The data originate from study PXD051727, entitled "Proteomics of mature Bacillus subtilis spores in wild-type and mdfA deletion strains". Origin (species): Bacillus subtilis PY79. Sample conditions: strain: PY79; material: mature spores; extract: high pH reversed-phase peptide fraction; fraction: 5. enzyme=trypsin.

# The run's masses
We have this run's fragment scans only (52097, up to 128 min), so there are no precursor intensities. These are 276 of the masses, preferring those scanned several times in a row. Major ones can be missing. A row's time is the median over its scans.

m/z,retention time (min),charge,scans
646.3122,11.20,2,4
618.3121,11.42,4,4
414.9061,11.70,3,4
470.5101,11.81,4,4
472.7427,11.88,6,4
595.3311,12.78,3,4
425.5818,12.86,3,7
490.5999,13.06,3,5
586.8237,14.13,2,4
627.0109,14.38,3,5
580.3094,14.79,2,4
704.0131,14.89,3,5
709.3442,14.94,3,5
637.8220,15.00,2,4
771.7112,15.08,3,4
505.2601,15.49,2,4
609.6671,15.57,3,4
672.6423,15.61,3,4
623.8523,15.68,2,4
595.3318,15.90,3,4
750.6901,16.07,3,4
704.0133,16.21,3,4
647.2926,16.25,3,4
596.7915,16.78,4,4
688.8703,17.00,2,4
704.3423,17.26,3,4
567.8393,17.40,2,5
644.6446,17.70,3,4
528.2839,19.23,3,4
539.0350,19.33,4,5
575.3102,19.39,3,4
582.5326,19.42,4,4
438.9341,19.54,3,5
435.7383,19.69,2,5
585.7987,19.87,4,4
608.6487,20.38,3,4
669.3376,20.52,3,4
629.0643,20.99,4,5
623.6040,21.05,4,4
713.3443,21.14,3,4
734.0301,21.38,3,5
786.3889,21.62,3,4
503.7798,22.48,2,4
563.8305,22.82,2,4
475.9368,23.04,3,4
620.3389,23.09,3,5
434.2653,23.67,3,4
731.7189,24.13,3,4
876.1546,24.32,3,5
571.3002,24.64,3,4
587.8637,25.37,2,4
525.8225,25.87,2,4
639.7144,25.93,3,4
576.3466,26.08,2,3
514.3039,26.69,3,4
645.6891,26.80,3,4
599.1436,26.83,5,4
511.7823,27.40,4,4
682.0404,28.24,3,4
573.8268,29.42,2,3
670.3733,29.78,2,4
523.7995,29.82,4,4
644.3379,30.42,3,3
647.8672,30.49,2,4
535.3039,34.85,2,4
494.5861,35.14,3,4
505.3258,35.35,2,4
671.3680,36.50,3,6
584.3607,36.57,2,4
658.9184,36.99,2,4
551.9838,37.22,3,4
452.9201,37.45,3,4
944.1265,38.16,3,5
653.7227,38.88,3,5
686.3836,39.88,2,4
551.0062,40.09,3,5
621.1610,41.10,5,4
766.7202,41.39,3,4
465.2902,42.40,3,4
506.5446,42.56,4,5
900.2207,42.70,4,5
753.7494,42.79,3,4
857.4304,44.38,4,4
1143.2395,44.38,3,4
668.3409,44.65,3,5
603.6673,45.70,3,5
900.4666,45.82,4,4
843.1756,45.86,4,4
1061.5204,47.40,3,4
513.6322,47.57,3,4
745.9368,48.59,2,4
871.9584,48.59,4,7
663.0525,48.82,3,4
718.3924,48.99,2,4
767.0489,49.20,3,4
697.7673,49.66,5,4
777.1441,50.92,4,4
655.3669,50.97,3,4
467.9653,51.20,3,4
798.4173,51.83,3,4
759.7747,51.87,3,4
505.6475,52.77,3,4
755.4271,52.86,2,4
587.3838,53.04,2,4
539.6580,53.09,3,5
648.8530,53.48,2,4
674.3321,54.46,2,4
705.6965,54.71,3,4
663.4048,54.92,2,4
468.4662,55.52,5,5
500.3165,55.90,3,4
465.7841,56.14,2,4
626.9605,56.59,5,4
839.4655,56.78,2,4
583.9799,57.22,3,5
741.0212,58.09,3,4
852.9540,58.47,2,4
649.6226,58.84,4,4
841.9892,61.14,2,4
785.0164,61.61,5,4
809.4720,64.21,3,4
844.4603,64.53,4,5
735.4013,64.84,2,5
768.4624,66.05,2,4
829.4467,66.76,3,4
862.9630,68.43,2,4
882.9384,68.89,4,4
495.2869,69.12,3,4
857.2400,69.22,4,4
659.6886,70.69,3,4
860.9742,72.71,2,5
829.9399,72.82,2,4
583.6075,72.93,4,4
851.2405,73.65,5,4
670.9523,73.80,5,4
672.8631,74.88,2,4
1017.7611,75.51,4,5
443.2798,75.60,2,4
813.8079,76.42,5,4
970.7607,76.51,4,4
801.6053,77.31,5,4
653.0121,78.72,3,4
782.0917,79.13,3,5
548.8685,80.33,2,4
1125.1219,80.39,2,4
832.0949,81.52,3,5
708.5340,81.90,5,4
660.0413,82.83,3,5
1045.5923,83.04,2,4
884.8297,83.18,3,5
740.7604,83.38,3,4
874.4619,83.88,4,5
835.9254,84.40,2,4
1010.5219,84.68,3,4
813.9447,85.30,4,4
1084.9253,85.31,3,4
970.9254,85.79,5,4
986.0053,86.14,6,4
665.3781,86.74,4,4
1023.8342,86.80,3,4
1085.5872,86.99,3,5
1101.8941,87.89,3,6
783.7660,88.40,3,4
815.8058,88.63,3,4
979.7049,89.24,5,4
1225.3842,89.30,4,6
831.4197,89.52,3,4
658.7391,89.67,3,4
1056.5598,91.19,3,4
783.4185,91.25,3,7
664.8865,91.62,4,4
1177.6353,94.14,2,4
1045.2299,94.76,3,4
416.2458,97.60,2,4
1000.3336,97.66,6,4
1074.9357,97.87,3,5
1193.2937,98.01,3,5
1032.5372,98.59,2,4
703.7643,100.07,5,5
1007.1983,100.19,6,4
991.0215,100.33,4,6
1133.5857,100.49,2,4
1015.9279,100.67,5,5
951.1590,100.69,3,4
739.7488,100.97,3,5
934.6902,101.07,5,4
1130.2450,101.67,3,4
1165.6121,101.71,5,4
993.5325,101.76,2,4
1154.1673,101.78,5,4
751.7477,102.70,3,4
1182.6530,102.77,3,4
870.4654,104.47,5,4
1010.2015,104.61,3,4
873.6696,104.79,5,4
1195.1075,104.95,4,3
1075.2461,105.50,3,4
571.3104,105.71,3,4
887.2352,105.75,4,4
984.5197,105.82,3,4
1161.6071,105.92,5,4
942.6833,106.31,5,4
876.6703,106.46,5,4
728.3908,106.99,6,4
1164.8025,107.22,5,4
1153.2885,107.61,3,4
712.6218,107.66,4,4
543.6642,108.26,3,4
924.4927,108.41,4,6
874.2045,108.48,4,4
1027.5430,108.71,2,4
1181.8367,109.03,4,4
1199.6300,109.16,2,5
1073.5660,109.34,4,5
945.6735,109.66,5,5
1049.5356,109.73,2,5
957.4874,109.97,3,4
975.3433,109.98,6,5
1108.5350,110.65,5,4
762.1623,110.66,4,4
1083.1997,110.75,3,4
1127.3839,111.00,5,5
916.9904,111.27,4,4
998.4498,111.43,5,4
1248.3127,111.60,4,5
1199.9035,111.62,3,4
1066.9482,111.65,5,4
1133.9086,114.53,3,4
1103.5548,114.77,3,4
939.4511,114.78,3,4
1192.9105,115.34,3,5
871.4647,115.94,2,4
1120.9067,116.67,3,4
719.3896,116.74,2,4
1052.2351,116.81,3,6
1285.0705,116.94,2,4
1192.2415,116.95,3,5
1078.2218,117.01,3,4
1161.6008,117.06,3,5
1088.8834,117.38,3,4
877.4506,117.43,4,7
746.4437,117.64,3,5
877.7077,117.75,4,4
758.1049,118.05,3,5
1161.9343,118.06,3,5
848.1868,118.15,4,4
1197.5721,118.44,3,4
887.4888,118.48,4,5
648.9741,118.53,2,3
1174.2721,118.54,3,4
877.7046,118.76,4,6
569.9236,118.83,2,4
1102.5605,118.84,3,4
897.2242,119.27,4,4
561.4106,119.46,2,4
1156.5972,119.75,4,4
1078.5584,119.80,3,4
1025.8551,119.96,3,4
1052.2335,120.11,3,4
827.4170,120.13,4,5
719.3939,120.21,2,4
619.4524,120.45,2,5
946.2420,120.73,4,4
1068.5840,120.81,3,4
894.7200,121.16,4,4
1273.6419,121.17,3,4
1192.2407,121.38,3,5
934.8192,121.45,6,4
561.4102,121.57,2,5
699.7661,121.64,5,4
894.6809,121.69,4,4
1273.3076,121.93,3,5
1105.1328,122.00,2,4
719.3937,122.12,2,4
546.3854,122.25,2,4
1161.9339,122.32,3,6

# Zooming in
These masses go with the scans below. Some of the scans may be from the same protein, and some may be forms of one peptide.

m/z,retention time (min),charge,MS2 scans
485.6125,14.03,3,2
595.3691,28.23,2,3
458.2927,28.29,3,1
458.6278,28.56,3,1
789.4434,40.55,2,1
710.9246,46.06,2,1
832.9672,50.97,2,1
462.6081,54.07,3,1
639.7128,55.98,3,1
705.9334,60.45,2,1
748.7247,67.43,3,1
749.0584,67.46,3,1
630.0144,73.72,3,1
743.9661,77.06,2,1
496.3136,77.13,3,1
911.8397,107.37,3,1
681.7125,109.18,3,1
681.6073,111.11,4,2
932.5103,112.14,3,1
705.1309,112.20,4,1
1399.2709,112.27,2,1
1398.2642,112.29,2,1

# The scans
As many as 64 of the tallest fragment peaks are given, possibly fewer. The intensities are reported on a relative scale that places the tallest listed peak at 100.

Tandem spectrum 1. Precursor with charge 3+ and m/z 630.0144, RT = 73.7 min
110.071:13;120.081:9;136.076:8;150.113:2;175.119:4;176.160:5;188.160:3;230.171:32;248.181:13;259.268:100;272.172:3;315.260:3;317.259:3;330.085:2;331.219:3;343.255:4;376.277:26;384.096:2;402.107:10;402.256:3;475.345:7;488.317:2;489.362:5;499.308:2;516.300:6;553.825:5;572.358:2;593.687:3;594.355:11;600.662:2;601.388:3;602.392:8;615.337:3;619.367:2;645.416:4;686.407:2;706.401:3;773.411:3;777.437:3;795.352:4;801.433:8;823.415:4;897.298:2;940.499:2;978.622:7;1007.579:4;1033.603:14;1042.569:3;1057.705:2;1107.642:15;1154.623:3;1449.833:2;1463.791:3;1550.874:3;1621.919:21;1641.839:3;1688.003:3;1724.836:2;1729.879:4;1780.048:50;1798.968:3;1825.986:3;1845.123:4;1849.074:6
Matched peaks:
230.171 → cleaved tag
376.277 → y1+
120.081 → Imm-F
136.076 → Imm-Y
331.219 → a1+
777.437 → b5+
706.401 → b4+
940.499 → b6+
619.367 → b3+
Plausible peptides:
  (tmt)-EFLSAYIDTDQK(tmt): highly likely

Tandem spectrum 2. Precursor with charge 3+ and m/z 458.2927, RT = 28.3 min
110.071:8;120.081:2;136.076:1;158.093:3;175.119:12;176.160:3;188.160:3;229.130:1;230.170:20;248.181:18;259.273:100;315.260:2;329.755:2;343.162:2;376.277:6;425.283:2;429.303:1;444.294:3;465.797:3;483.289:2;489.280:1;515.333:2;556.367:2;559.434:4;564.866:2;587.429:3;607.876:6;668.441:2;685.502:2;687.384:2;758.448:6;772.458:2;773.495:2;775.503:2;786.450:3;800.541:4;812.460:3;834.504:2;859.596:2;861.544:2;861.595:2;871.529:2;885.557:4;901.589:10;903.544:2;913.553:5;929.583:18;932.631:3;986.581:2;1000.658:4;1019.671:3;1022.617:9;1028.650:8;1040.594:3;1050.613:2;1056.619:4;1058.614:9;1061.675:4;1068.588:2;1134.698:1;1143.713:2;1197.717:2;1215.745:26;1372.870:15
Matched peaks:
230.170 → cleaved tag
929.583 → b4+
1372.870 → precursor+
175.119 → y1+
901.589 → a4+
1028.650 → b5+
800.541 → b3+
1000.658 → a5+
559.434 → a1+
444.294 → y4+
158.093 → y1-NH3+
786.450 → y7+
587.429 → b1+
687.384 → y6+
229.130 → y2-NH3+
Plausible peptides:
  (tmt)-K(tmt)VNEVVAR: almost certain

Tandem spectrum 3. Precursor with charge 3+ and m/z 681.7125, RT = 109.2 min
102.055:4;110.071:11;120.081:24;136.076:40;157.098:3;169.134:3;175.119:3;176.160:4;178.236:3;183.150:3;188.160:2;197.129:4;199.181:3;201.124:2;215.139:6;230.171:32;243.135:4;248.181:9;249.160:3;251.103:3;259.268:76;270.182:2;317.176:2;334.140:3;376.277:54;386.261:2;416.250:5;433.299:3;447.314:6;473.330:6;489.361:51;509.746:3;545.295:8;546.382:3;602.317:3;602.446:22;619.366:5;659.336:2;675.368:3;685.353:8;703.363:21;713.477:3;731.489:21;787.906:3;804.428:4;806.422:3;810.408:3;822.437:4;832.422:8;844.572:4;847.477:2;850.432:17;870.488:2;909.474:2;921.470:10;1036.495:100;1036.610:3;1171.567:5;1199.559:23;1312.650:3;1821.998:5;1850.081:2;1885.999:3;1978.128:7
Matched peaks:
1036.495 → b7+
376.277 → y1+
489.361 → y2+
136.076 → Imm-Y
230.171 → cleaved tag
120.081 → Imm-F
1199.559 → b8+
602.446 → y3+
703.363 → b4+
731.489 → y4+
850.432 → b5+
921.470 → b6+
685.353 → b4-H2O+
832.422 → b5-H2O+
545.295 → b2+
215.139 → int(LE-CO)
416.250 → b1+
1171.567 → a8+
844.572 → y5+
243.135 → int(LE)
822.437 → a5+
102.055 → Imm-E
713.477 → y4-H2O+
675.368 → a4+
602.317 → b3+
334.140 → int(FAD)
1312.650 → b9+
Plausible peptides:
  (tmt)-WEGTFADYLEIIK(tmt): almost certain

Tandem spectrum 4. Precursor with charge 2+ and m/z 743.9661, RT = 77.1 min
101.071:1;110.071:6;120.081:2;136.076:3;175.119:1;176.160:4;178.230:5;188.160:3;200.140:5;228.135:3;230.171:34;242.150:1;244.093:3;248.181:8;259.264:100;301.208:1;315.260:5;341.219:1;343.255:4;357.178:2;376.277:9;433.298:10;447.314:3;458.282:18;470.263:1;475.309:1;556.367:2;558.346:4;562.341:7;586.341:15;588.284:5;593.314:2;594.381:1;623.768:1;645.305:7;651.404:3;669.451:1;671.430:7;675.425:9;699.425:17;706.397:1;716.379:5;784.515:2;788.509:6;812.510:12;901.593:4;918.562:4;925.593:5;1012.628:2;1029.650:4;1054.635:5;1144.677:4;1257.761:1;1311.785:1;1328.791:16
Matched peaks:
230.171 → cleaved tag
458.282 → b2+
699.425 → b4+
586.341 → b3+
812.510 → b5+
433.298 → y2+
675.425 → y4+
376.277 → y1+
562.341 → y3+
671.430 → a4+
788.509 → y5+
925.593 → b6+
315.260 → a1+
1054.635 → b7+
343.255 → b1+
558.346 → a3+
901.593 → y6+
1029.650 → y7+
1144.677 → y8+
784.515 → a5+
357.178 → int(DQL)
1012.628 → y7-NH3+
101.071 → Imm-Q
470.263 → int(DQLI)
Plausible peptides:
  (tmt)-IDQLILEGK(tmt): almost certain

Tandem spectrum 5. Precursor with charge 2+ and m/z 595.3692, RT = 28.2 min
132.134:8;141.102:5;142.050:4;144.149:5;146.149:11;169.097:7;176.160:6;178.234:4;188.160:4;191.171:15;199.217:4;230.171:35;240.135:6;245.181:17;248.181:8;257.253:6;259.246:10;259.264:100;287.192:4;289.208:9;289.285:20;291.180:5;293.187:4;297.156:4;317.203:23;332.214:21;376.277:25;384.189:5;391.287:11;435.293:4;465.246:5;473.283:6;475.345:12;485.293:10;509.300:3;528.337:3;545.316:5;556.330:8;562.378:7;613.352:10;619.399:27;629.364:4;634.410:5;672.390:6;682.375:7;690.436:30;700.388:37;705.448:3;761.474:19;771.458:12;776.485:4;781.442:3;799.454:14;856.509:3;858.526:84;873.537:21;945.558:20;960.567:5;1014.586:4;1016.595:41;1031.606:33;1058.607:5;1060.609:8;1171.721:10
Matched peaks:
230.171 → cleaved tag
376.277 → y1+
317.203 → b1+
873.537 → y6+
289.208 → a1+
856.509 → y6-NH3+
Plausible peptides:
  (tmt)-SNAALQK(tmt): less likely

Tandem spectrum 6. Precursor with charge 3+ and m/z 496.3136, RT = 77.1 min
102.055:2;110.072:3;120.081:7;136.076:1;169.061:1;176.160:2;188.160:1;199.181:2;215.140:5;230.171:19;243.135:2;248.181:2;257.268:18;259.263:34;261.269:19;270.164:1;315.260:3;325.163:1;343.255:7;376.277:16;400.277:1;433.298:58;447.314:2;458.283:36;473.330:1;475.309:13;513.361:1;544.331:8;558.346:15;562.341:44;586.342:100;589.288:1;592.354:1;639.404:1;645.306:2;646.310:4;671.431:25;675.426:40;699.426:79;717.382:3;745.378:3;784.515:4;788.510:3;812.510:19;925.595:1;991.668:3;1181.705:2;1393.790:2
Same neutral mass as scan 4, at another charge and at about the same time. Shared peaks include scan 4's b4+, b5+, b6+, y1+, y2+, y3+, y4+ and y5+.
Matched peaks:
586.342 → b3+
699.426 → b4+
433.298 → y2+
562.341 → y3+
675.426 → y4+
458.283 → b2+
671.431 → a4+
812.510 → b5+
230.171 → cleaved tag
376.277 → y1+
558.346 → a3+
544.331 → y3-H2O+
343.255 → b1+
215.140 → int(LE-CO)
784.515 → a5+
315.260 → a1+
788.510 → y5+
243.135 → int(LE)
102.055 → Imm-E
925.595 → b6+
Plausible peptides:
  (tmt)-IDQLILEGK(tmt): almost certain

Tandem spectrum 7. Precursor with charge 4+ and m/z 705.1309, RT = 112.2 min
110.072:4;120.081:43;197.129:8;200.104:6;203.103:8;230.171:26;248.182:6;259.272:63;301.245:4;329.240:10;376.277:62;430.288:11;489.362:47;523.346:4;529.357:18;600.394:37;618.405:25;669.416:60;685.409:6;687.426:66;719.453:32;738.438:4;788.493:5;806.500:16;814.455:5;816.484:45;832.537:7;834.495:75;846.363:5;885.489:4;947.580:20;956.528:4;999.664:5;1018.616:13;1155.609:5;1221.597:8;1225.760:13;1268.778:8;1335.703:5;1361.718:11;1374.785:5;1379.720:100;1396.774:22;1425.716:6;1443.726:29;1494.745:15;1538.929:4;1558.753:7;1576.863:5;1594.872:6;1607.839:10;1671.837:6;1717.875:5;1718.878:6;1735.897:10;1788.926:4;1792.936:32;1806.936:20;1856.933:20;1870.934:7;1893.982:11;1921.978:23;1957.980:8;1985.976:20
Matched peaks:
834.495 → b6+
687.426 → b5+
376.277 → y1+
669.416 → b5-H2O+
489.362 → y2+
816.484 → b6-H2O+
120.081 → Imm-F
600.394 → b4+
719.453 → y4+
1792.936 → b15-CH4SO+
230.171 → cleaved tag
618.405 → y3+
1921.978 → b16-CH4SO+
1396.774 → b11+
1985.976 → b16+
947.580 → b7+
1856.933 → b15+
1806.936 → y14-CH4SO+
529.357 → b3+
806.500 → a6+
1494.745 → y11-CH4SO+
1018.616 → b8+
430.288 → b2+
1607.839 → y12-CH4SO+
1735.897 → y13-CH4SO+
329.240 → b1+
1957.980 → a16+
1870.934 → y14+
832.537 → y5+
1558.753 → y11+
1594.872 → b13+
200.104 → int(AQ)
1671.837 → y12+
1576.863 → b13-H2O+
301.245 → a1+
Plausible peptides:
  (tmt)-VTVASFIAQLDPTM(ox)DELTEIK(tmt) and a sodium ion in place of a proton (+21.982 Da), position not fixed by the fragments: highly likely

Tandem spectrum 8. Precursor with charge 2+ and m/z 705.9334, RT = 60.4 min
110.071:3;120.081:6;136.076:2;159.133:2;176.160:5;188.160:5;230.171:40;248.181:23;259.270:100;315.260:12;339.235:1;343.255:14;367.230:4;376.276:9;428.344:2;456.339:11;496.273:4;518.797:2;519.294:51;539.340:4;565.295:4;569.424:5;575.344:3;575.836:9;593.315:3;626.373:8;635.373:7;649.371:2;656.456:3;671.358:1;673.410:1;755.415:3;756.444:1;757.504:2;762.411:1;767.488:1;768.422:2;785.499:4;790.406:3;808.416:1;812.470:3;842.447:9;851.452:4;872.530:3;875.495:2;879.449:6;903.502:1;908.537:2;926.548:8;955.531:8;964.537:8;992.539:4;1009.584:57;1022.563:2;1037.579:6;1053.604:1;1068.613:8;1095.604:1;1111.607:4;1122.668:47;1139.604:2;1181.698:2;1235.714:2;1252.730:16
Matched peaks:
230.171 → cleaved tag
343.255 → b1+
315.260 → a1+
456.339 → b2+
376.276 → y1+
842.447 → y5+
1068.613 → y7+
626.373 → y3+
955.531 → y6+
569.424 → b3+
785.499 → b5+
539.340 → y2+
656.456 → b4+
872.530 → b6+
755.415 → y4+
136.076 → Imm-Y
428.344 → a2+
757.504 → a5+
767.488 → b5-H2O+
Plausible peptides:
  (tmt)-ILLSESYK(tmt): more likely than not
  (tmt)-IILSESYK(tmt): less likely
Leucine and isoleucine cannot be told apart here.

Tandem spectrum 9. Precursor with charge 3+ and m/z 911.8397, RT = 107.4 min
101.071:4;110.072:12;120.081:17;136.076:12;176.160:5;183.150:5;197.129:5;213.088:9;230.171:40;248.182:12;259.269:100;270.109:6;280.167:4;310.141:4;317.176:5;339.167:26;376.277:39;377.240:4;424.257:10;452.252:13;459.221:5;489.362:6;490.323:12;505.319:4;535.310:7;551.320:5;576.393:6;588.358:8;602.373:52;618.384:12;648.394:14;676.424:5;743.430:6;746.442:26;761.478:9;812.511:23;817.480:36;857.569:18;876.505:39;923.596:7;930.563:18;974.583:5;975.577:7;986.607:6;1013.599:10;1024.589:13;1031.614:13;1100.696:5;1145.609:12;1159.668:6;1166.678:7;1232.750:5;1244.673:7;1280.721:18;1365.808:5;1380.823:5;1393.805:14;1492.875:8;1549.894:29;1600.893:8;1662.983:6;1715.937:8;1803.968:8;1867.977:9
Matched peaks:
602.373 → y3+
230.171 → cleaved tag
376.277 → y1+
817.480 → b5+
746.442 → b4+
812.511 → y5+
930.563 → b6+
120.081 → Imm-F
1031.614 → b7+
1024.589 → y7+
136.076 → Imm-Y
490.323 → b2+
618.384 → b3+
1013.599 → b7-H2O+
1159.668 → b8+
377.240 → b1+
310.141 → int(PDP)
101.071 → Imm-Q
505.319 → y2+
Plausible peptides:
  (tmt)-FIQQALTQYADSLPDPLPEK(tmt) selected as M+1: almost certain

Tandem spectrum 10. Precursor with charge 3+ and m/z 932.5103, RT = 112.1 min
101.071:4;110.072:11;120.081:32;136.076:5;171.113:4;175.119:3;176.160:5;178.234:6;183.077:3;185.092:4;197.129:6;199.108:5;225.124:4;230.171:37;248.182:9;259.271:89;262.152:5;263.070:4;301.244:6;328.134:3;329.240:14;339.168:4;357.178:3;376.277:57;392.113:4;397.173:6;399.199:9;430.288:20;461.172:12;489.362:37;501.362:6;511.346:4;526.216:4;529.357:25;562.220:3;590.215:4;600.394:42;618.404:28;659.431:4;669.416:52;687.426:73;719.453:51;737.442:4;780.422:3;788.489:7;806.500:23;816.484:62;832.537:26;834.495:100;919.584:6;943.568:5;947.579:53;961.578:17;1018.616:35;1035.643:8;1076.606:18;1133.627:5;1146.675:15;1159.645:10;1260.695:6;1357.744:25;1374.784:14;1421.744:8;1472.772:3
Relative to scan 7, this peptide measures about 21.99 Da lighter. The peaks in common include that scan's b6+, b7+, b8+, y1+, y2+, y3+, y4+ and y5+. Shifted by that mass: scan 7's b11+ to 1374.784.
Matched peaks:
834.495 → b6+
687.426 → b5+
816.484 → b6-H2O+
376.277 → y1+
947.579 → b7+
669.416 → b5-H2O+
719.453 → y4+
600.394 → b4+
489.362 → y2+
230.171 → cleaved tag
1018.616 → b8+
120.081 → Imm-F
618.404 → y3+
832.537 → y5+
1357.744 → y10-CH4SO+
529.357 → b3+
806.500 → a6+
430.288 → b2+
1076.606 → y7+
961.578 → y6+
1146.675 → b9+
1374.784 → b11+
329.240 → b1+
461.172 → int(DPTM(ox))
1159.645 → y8-CH4SO+
1421.744 → y10+
501.362 → a3+
919.584 → a7+
1260.695 → y9-CH4SO+
301.244 → a1+
943.568 → y6-H2O+
199.108 → int(PT)
171.113 → int(VA)
392.113 → int(M(ox)DE)
590.215 → int(PTM(ox)DE)
659.431 → a5+
101.071 → Imm-Q
263.070 → int(M(ox)D)
511.346 → b3-H2O+
1472.772 → y11-CH4SO+
357.178 → int(QLD)
Plausible peptides:
  (tmt)-VTVASFIAQLDPTM(ox)DELTEIK(tmt): almost certain

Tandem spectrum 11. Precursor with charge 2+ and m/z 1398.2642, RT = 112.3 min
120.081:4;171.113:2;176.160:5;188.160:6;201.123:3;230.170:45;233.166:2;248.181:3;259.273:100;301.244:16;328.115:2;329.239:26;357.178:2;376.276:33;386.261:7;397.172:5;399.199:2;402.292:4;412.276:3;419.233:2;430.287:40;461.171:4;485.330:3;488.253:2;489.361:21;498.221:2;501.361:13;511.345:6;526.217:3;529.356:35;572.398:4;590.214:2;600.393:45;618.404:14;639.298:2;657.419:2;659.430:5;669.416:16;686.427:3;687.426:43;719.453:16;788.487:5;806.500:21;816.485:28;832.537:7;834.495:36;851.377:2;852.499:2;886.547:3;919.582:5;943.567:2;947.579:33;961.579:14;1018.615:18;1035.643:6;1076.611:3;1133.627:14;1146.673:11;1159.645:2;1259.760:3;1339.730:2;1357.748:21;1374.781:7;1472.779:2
Same neutral mass as scan 10, at another charge and at about the same time. Shared peaks include that scan's b11+, y1+, y2+, y3+, y4+, y5+, y6+ and y7+.
Matched peaks:
230.170 → cleaved tag
600.393 → b4+
687.426 → b5+
430.287 → b2+
834.495 → b6+
529.356 → b3+
376.276 → y1+
947.579 → b7+
816.485 → b6-H2O+
329.239 → b1+
489.361 → y2+
1357.748 → y10-CH4SO+
806.500 → a6+
1018.615 → b8+
669.416 → b5-H2O+
301.244 → a1+
719.453 → y4+
961.579 → y6+
618.404 → y3+
501.361 → a3+
1146.673 → b9+
832.537 → y5+
1374.781 → b11+
511.345 → b3-H2O+
659.430 → a5+
919.582 → a7+
402.292 → a2+
461.171 → int(DPTM(ox))
572.398 → a4+
120.081 → Imm-F
412.276 → b2-H2O+
1076.611 → y7+
1259.760 → b10+
201.123 → int(TV)
1159.645 → y8-CH4SO+
419.233 → int(ASFI)
357.178 → int(QLD)
590.214 → int(PTM(ox)DE)
1472.779 → y11-CH4SO+
171.113 → int(VA)
943.567 → y6-H2O+
Plausible peptides:
  (tmt)-VTVASFIAQLDPTM(ox)DELTEIK(tmt): almost certain

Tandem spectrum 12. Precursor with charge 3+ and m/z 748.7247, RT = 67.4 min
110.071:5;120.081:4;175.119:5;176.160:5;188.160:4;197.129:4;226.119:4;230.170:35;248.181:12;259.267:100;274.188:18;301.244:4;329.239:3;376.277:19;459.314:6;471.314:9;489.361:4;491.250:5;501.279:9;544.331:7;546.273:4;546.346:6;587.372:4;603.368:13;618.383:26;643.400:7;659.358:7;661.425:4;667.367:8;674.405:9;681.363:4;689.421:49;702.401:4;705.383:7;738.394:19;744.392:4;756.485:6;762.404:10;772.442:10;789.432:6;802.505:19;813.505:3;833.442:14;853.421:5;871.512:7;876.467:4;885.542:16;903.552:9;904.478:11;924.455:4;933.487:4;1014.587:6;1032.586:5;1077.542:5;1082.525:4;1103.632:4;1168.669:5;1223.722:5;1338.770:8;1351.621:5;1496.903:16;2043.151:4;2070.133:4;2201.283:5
Matched peaks:
689.421 → b5+
230.170 → cleaved tag
618.383 → b4+
376.277 → y1+
802.505 → b6+
885.542 → b7-H2O+
603.368 → y4-CH4SO+
903.552 → b7+
471.314 → b3+
674.405 → y5-CH4SO+
667.367 → y4+
1014.587 → b8-H2O+
459.314 → y2-CH4SO+
546.346 → y3-CH4SO+
789.432 → y6-CH4SO+
1077.542 → y10-CH4SO+
1032.586 → b8+
933.487 → y8-CH4SO+
120.081 → Imm-F
876.467 → y7-CH4SO+
661.425 → a5+
1103.632 → b9+
Plausible peptides:
  (tmt)-IGAFALTEAGSGSDAGSM(ox)K(tmt): almost certain
Probable second peptide in the scan: (tmt)-VSQVLGPVVDVR (2+, m/z 748.95): y1+ 175.119, y2+ 274.188, b3+ 544.331, b4+ 643.400, b5+ 756.485, b6+ 813.505, y11+ 1168.669, b10+ 1223.722

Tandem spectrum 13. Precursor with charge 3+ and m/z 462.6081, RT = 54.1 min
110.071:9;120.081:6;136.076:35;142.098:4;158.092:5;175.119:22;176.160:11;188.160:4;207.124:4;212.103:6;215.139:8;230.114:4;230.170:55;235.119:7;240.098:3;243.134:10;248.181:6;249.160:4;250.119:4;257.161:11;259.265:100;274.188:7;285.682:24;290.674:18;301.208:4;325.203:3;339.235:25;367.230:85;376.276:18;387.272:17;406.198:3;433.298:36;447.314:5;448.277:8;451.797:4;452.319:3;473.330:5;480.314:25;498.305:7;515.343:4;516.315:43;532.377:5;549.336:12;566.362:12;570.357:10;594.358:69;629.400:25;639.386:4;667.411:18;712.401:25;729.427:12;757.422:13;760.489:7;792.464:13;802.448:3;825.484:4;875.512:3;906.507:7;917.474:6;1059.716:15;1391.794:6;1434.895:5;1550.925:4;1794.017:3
Matched peaks:
367.230 → b1+
594.358 → b3+
230.170 → cleaved tag
516.315 → y4+
136.076 → Imm-Y
339.235 → a1+
480.314 → b2+
629.400 → y5+
175.119 → y1+
387.272 → y3+
792.464 → y6+
757.422 → b4+
729.427 → a4+
566.362 → a3+
257.161 → y2-NH3+
243.134 → int(LE)
110.071 → Imm-H
215.139 → int(LE-CO)
498.305 → y4-H2O+
274.188 → y2+
906.507 → y7+
158.092 → y1-NH3+
406.198 → int(YLE)
452.319 → a2+
Plausible peptides:
  (tmt)-HINYLEIVR: almost certain

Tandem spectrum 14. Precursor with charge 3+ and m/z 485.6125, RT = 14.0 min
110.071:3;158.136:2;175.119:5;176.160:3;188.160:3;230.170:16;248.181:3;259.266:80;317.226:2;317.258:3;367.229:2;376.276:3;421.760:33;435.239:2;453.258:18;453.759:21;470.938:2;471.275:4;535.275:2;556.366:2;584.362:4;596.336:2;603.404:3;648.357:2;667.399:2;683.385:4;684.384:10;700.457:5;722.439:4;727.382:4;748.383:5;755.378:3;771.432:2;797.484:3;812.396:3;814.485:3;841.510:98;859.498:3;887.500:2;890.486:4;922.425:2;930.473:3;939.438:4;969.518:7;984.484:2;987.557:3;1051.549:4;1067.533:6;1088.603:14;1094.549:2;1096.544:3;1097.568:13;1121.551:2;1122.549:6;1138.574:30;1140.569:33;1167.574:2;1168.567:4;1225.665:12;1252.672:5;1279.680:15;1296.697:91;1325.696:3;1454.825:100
Matched peaks: none made
Plausible peptides: no confident match

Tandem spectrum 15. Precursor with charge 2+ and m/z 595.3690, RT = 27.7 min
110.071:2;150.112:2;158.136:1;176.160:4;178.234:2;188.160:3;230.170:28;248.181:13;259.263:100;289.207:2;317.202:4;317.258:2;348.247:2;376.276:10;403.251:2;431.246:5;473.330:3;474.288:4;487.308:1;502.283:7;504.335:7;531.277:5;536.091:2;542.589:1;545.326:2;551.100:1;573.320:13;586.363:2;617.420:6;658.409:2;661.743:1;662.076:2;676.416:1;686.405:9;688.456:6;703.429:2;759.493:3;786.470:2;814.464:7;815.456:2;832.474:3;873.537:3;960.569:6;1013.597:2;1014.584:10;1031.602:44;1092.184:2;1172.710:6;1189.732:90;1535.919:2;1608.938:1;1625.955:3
Matched peaks:
1189.732 → precursor+
230.170 → cleaved tag
573.320 → b4+
376.276 → y1+
686.405 → b5+
504.335 → y2+
814.464 → b6+
502.283 → b3+
617.420 → y3+
688.456 → y4+
431.246 → b2+
317.202 → b1+
474.288 → a3+
873.537 → y6+
759.493 → y5+
545.326 → a4+
289.207 → a1+
586.363 → precursor-H2O++
786.470 → a6+
403.251 → a2+
658.409 → a5+
487.308 → y2-NH3+
Plausible peptides:
  (tmt)-SNAALQK(tmt): almost certain

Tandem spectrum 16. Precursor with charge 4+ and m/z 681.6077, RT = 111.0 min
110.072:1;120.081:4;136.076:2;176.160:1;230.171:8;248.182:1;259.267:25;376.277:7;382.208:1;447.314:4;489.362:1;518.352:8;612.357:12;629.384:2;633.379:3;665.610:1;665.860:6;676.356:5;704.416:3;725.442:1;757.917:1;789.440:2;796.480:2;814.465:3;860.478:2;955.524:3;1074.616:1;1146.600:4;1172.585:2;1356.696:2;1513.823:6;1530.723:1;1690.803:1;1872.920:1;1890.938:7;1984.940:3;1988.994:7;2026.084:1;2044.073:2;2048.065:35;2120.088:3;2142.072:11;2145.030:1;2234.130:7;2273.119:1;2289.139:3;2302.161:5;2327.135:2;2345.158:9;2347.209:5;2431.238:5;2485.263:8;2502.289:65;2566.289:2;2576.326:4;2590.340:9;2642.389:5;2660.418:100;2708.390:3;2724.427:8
Matched peaks: none made
Plausible peptides: no confident match

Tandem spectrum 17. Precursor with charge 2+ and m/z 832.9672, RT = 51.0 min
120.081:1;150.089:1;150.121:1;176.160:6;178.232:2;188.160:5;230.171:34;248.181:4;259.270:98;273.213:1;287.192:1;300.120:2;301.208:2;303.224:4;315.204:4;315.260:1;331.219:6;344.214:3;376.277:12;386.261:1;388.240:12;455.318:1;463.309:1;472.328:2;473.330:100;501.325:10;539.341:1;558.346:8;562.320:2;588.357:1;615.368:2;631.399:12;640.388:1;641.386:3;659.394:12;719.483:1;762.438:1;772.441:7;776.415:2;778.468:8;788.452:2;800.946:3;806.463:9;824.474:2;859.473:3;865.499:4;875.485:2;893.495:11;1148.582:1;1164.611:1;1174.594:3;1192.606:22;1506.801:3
Matched peaks:
473.330 → y2+
230.171 → cleaved tag
1192.606 → b10+
388.240 → b2+
631.399 → a5+
376.277 → y1+
659.394 → b5+
893.495 → b7+
501.325 → b3+
806.463 → b6+
558.346 → b4+
778.468 → a6+
772.441 → y5+
331.219 → b1+
865.499 → a7+
303.224 → a1+
1174.594 → b10-H2O+
859.473 → y6+
641.386 → b5-H2O+
875.485 → b7-H2O+
788.452 → b6-H2O+
300.120 → int(PSD)
1164.611 → y9+
120.081 → Imm-F
455.318 → y2-H2O+
588.357 → y3+
Plausible peptides:
  (tmt)-TGIGTFSPSDPK(tmt): almost certain

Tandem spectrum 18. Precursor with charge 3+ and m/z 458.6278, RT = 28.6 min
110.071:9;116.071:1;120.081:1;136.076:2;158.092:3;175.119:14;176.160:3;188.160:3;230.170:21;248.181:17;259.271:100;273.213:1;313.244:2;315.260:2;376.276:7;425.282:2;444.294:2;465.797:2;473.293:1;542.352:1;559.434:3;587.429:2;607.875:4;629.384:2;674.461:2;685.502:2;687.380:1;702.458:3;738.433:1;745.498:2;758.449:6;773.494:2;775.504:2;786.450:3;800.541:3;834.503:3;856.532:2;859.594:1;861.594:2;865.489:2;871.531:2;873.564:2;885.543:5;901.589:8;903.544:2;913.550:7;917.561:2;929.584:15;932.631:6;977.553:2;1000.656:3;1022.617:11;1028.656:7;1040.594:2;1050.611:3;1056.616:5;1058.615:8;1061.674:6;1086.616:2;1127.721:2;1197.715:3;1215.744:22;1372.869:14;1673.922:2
Matched peaks:
230.170 → cleaved tag
929.584 → b4+
175.119 → y1+
1372.869 → precursor+
901.589 → a4+
1028.656 → b5+
800.541 → b3+
158.092 → y1-NH3+
559.434 → a1+
1000.656 → a5+
786.450 → y7+
444.294 → y4+
587.429 → b1+
1127.721 → b6+
687.380 → y6+
Plausible peptides:
  (tmt)-K(tmt)VNEVVAR selected as M+1: highly likely

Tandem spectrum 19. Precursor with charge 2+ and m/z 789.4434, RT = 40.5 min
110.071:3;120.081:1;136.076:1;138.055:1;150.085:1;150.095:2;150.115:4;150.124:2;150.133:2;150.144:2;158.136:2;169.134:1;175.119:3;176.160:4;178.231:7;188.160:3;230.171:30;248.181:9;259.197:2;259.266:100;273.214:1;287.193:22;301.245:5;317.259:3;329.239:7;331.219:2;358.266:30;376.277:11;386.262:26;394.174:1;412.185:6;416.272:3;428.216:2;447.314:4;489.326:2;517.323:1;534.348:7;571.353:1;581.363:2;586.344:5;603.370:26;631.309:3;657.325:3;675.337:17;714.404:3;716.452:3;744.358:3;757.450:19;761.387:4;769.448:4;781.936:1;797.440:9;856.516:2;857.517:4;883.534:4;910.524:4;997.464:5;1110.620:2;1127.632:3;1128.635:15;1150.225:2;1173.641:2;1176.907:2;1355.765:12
Matched peaks: none made
Plausible peptides: unknown

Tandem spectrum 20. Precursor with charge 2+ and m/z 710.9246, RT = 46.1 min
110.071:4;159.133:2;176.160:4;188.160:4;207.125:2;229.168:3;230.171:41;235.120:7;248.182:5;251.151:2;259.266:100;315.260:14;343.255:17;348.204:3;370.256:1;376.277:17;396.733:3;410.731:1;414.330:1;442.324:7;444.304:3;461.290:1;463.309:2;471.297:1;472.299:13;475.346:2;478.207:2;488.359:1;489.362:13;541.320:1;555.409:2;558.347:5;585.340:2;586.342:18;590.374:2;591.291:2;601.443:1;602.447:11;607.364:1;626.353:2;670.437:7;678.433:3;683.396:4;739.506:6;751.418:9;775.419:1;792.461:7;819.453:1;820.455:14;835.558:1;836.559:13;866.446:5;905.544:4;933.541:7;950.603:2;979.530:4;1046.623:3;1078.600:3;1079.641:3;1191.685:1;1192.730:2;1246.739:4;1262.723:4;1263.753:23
Matched peaks:
230.171 → cleaved tag
343.255 → b1+
376.277 → y1+
315.260 → a1+
751.418 → y6+
670.437 → b4+
442.324 → b2+
866.446 → y7+
979.530 → y8+
1078.600 → y9+
555.409 → b3+
463.309 → y2+
414.330 → a2+
607.364 → y4+
Plausible peptides:
  (tmt)-LVIN(deam)GSGSSK(tmt): almost certain

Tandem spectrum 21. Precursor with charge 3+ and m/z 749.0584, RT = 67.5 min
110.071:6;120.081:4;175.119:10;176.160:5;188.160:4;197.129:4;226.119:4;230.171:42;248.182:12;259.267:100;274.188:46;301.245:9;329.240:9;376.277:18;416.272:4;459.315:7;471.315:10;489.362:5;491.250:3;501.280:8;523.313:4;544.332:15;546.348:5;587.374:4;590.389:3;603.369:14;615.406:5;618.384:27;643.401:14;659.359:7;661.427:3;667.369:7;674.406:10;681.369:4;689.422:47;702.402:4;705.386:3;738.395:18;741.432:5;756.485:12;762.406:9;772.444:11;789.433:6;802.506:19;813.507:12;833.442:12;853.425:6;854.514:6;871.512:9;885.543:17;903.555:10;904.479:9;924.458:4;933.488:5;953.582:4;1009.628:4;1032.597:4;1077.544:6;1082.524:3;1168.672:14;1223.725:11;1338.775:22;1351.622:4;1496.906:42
Matched peaks:
689.422 → b5+
230.171 → cleaved tag
618.384 → b4+
802.506 → b6+
376.277 → y1+
885.543 → b7-H2O+
603.369 → y4-CH4SO+
674.406 → y5-CH4SO+
471.315 → b3+
903.555 → b7+
667.369 → y4+
459.315 → y2-CH4SO+
789.433 → y6-CH4SO+
1077.544 → y10-CH4SO+
853.425 → y6+
933.488 → y8-CH4SO+
546.348 → y3-CH4SO+
120.081 → Imm-F
523.313 → y2+
1032.597 → b8+
661.427 → a5+
590.389 → a4+
Plausible peptides:
  (tmt)-IGAFALTEAGSGSDAGSM(ox)K(tmt) selected as M+1: almost certain

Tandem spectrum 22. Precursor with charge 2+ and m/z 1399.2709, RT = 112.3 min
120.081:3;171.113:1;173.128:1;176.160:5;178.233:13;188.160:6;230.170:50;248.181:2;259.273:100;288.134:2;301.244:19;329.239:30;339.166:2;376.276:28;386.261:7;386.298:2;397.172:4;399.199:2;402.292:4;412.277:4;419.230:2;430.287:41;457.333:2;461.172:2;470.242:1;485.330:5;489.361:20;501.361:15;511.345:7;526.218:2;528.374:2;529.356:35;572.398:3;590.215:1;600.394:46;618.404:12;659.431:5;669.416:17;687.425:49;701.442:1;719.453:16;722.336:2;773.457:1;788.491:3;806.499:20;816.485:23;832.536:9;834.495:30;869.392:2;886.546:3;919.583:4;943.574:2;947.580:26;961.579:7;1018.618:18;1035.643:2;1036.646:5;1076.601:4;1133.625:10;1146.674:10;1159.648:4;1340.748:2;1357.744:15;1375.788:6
Matched peaks:
230.170 → cleaved tag
687.425 → b5+
600.394 → b4+
430.287 → b2+
529.356 → b3+
329.239 → b1+
834.495 → b6+
376.276 → y1+
947.580 → b7+
816.485 → b6-H2O+
806.499 → a6+
489.361 → y2+
301.244 → a1+
1018.618 → b8+
669.416 → b5-H2O+
719.453 → y4+
501.361 → a3+
1357.744 → y10-CH4SO+
618.404 → y3+
1146.674 → b9+
832.536 → y5+
961.579 → y6+
511.345 → b3-H2O+
659.431 → a5+
919.583 → a7+
1159.648 → y8-CH4SO+
412.277 → b2-H2O+
1076.601 → y7+
402.292 → a2+
120.081 → Imm-F
572.398 → a4+
419.230 → int(ASFI)
943.574 → y6-H2O+
461.172 → int(DPTM(ox))
171.113 → int(VA)
701.442 → y4-H2O+
590.215 → int(PTM(ox)DE)
Plausible peptides:
  (tmt)-VTVASFIAQLDPTM(ox)DELTEIK(tmt) selected as M+2: almost certain

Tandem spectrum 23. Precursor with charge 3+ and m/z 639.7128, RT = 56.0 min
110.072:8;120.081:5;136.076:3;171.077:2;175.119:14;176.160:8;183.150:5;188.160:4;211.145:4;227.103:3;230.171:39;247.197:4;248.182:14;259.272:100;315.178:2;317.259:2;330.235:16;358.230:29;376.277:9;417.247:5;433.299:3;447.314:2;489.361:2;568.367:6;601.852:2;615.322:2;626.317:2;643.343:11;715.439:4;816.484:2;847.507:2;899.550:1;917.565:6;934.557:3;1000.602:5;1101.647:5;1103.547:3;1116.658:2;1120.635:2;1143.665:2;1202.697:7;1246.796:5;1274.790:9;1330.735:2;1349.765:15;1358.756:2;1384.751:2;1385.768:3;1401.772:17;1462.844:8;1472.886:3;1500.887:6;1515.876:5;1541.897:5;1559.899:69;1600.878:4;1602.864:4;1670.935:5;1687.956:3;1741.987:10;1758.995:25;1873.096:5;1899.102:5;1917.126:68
Matched peaks:
1559.899 → y11+
1917.126 → precursor+
230.171 → cleaved tag
358.230 → b1+
330.235 → a1+
1349.765 → y9+
175.119 → y1+
643.343 → y5+
1274.790 → b7+
1462.844 → y10+
1202.697 → y8+
1500.887 → b9+
568.367 → b3+
917.565 → int(PLFTTK(tmt))
417.247 → y3+
120.081 → Imm-F
1246.796 → a7+
1000.602 → y6+
1101.647 → y7+
1541.897 → y11-H2O+
715.439 → b4+
1472.886 → a9+
626.317 → y5-NH3+
601.852 → y8++
816.484 → b5+
Plausible peptides:
  (tmt)-QPLFTTK(tmt)PELER: almost certain

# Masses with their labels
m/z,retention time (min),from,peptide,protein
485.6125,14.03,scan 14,unknown,-
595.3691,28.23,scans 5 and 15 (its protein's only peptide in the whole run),(tmt)-SNAALQK(tmt),yckB (rests on one peptide)
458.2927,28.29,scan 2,(tmt)-K(tmt)VNEVVAR,prkA
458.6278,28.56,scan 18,(tmt)-K(tmt)VNEVVAR selected as M+1,prkA
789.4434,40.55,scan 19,unknown,-
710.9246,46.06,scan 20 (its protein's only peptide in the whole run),(tmt)-LVIN(deam)GSGSSK(tmt),yhbE (rests on one peptide)
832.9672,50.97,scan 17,(tmt)-TGIGTFSPSDPK(tmt),prkA
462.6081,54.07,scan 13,(tmt)-HINYLEIVR,yrkA
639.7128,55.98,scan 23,(tmt)-QPLFTTK(tmt)PELER,spoIIAB
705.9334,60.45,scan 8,(tmt)-ILLSESYK(tmt) (I or L uncertain),yrkA (or a close relative)
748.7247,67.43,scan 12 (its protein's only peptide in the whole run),(tmt)-IGAFALTEAGSGSDAGSM(ox)K(tmt),acdA (rests on one peptide)
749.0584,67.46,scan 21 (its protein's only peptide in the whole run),(tmt)-IGAFALTEAGSGSDAGSM(ox)K(tmt) selected as M+1,acdA (rests on one peptide)
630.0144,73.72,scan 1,(tmt)-EFLSAYIDTDQK(tmt),yrkA
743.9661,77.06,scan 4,(tmt)-IDQLILEGK(tmt),yrkA
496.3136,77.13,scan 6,(tmt)-IDQLILEGK(tmt),yrkA
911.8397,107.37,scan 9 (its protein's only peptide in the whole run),(tmt)-FIQQALTQYADSLPDPLPEK(tmt) selected as M+1,recG (rests on one peptide)
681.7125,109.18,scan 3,(tmt)-WEGTFADYLEIIK(tmt),prkA
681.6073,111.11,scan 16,unknown,-
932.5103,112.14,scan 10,(tmt)-VTVASFIAQLDPTM(ox)DELTEIK(tmt),spoIIAB
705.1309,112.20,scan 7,"(tmt)-VTVASFIAQLDPTM(ox)DELTEIK(tmt), carrying a sodium ion in place of a proton (+21.982 Da) at an undetermined site",spoIIAB
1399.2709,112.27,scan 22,(tmt)-VTVASFIAQLDPTM(ox)DELTEIK(tmt) selected as M+2,spoIIAB
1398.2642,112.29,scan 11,(tmt)-VTVASFIAQLDPTM(ox)DELTEIK(tmt),spoIIAB

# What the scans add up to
- Scans 1, 4, 6, 8 and 13: 4 peptides of UPF0053 protein YrkA (yrkA, P54428). These scans cover residues 34-42, 186-193, 268-279 and 423-431 of its 434 residues. 1 of the peptides could also come from a close relative.
- Scans 2, 3, 17 and 18: 3 peptides of ATP-dependent protease PrkA (prkA, P39134). These scans cover residues 19-31, 198-209 and 599-606 of its 631 residues.
- Scans 7, 10, 11, 22 and 23: 2 peptides of Anti-sigma F factor (spoIIAB, P10728). These scans cover residues 21-41 and 94-105 of its 146 residues.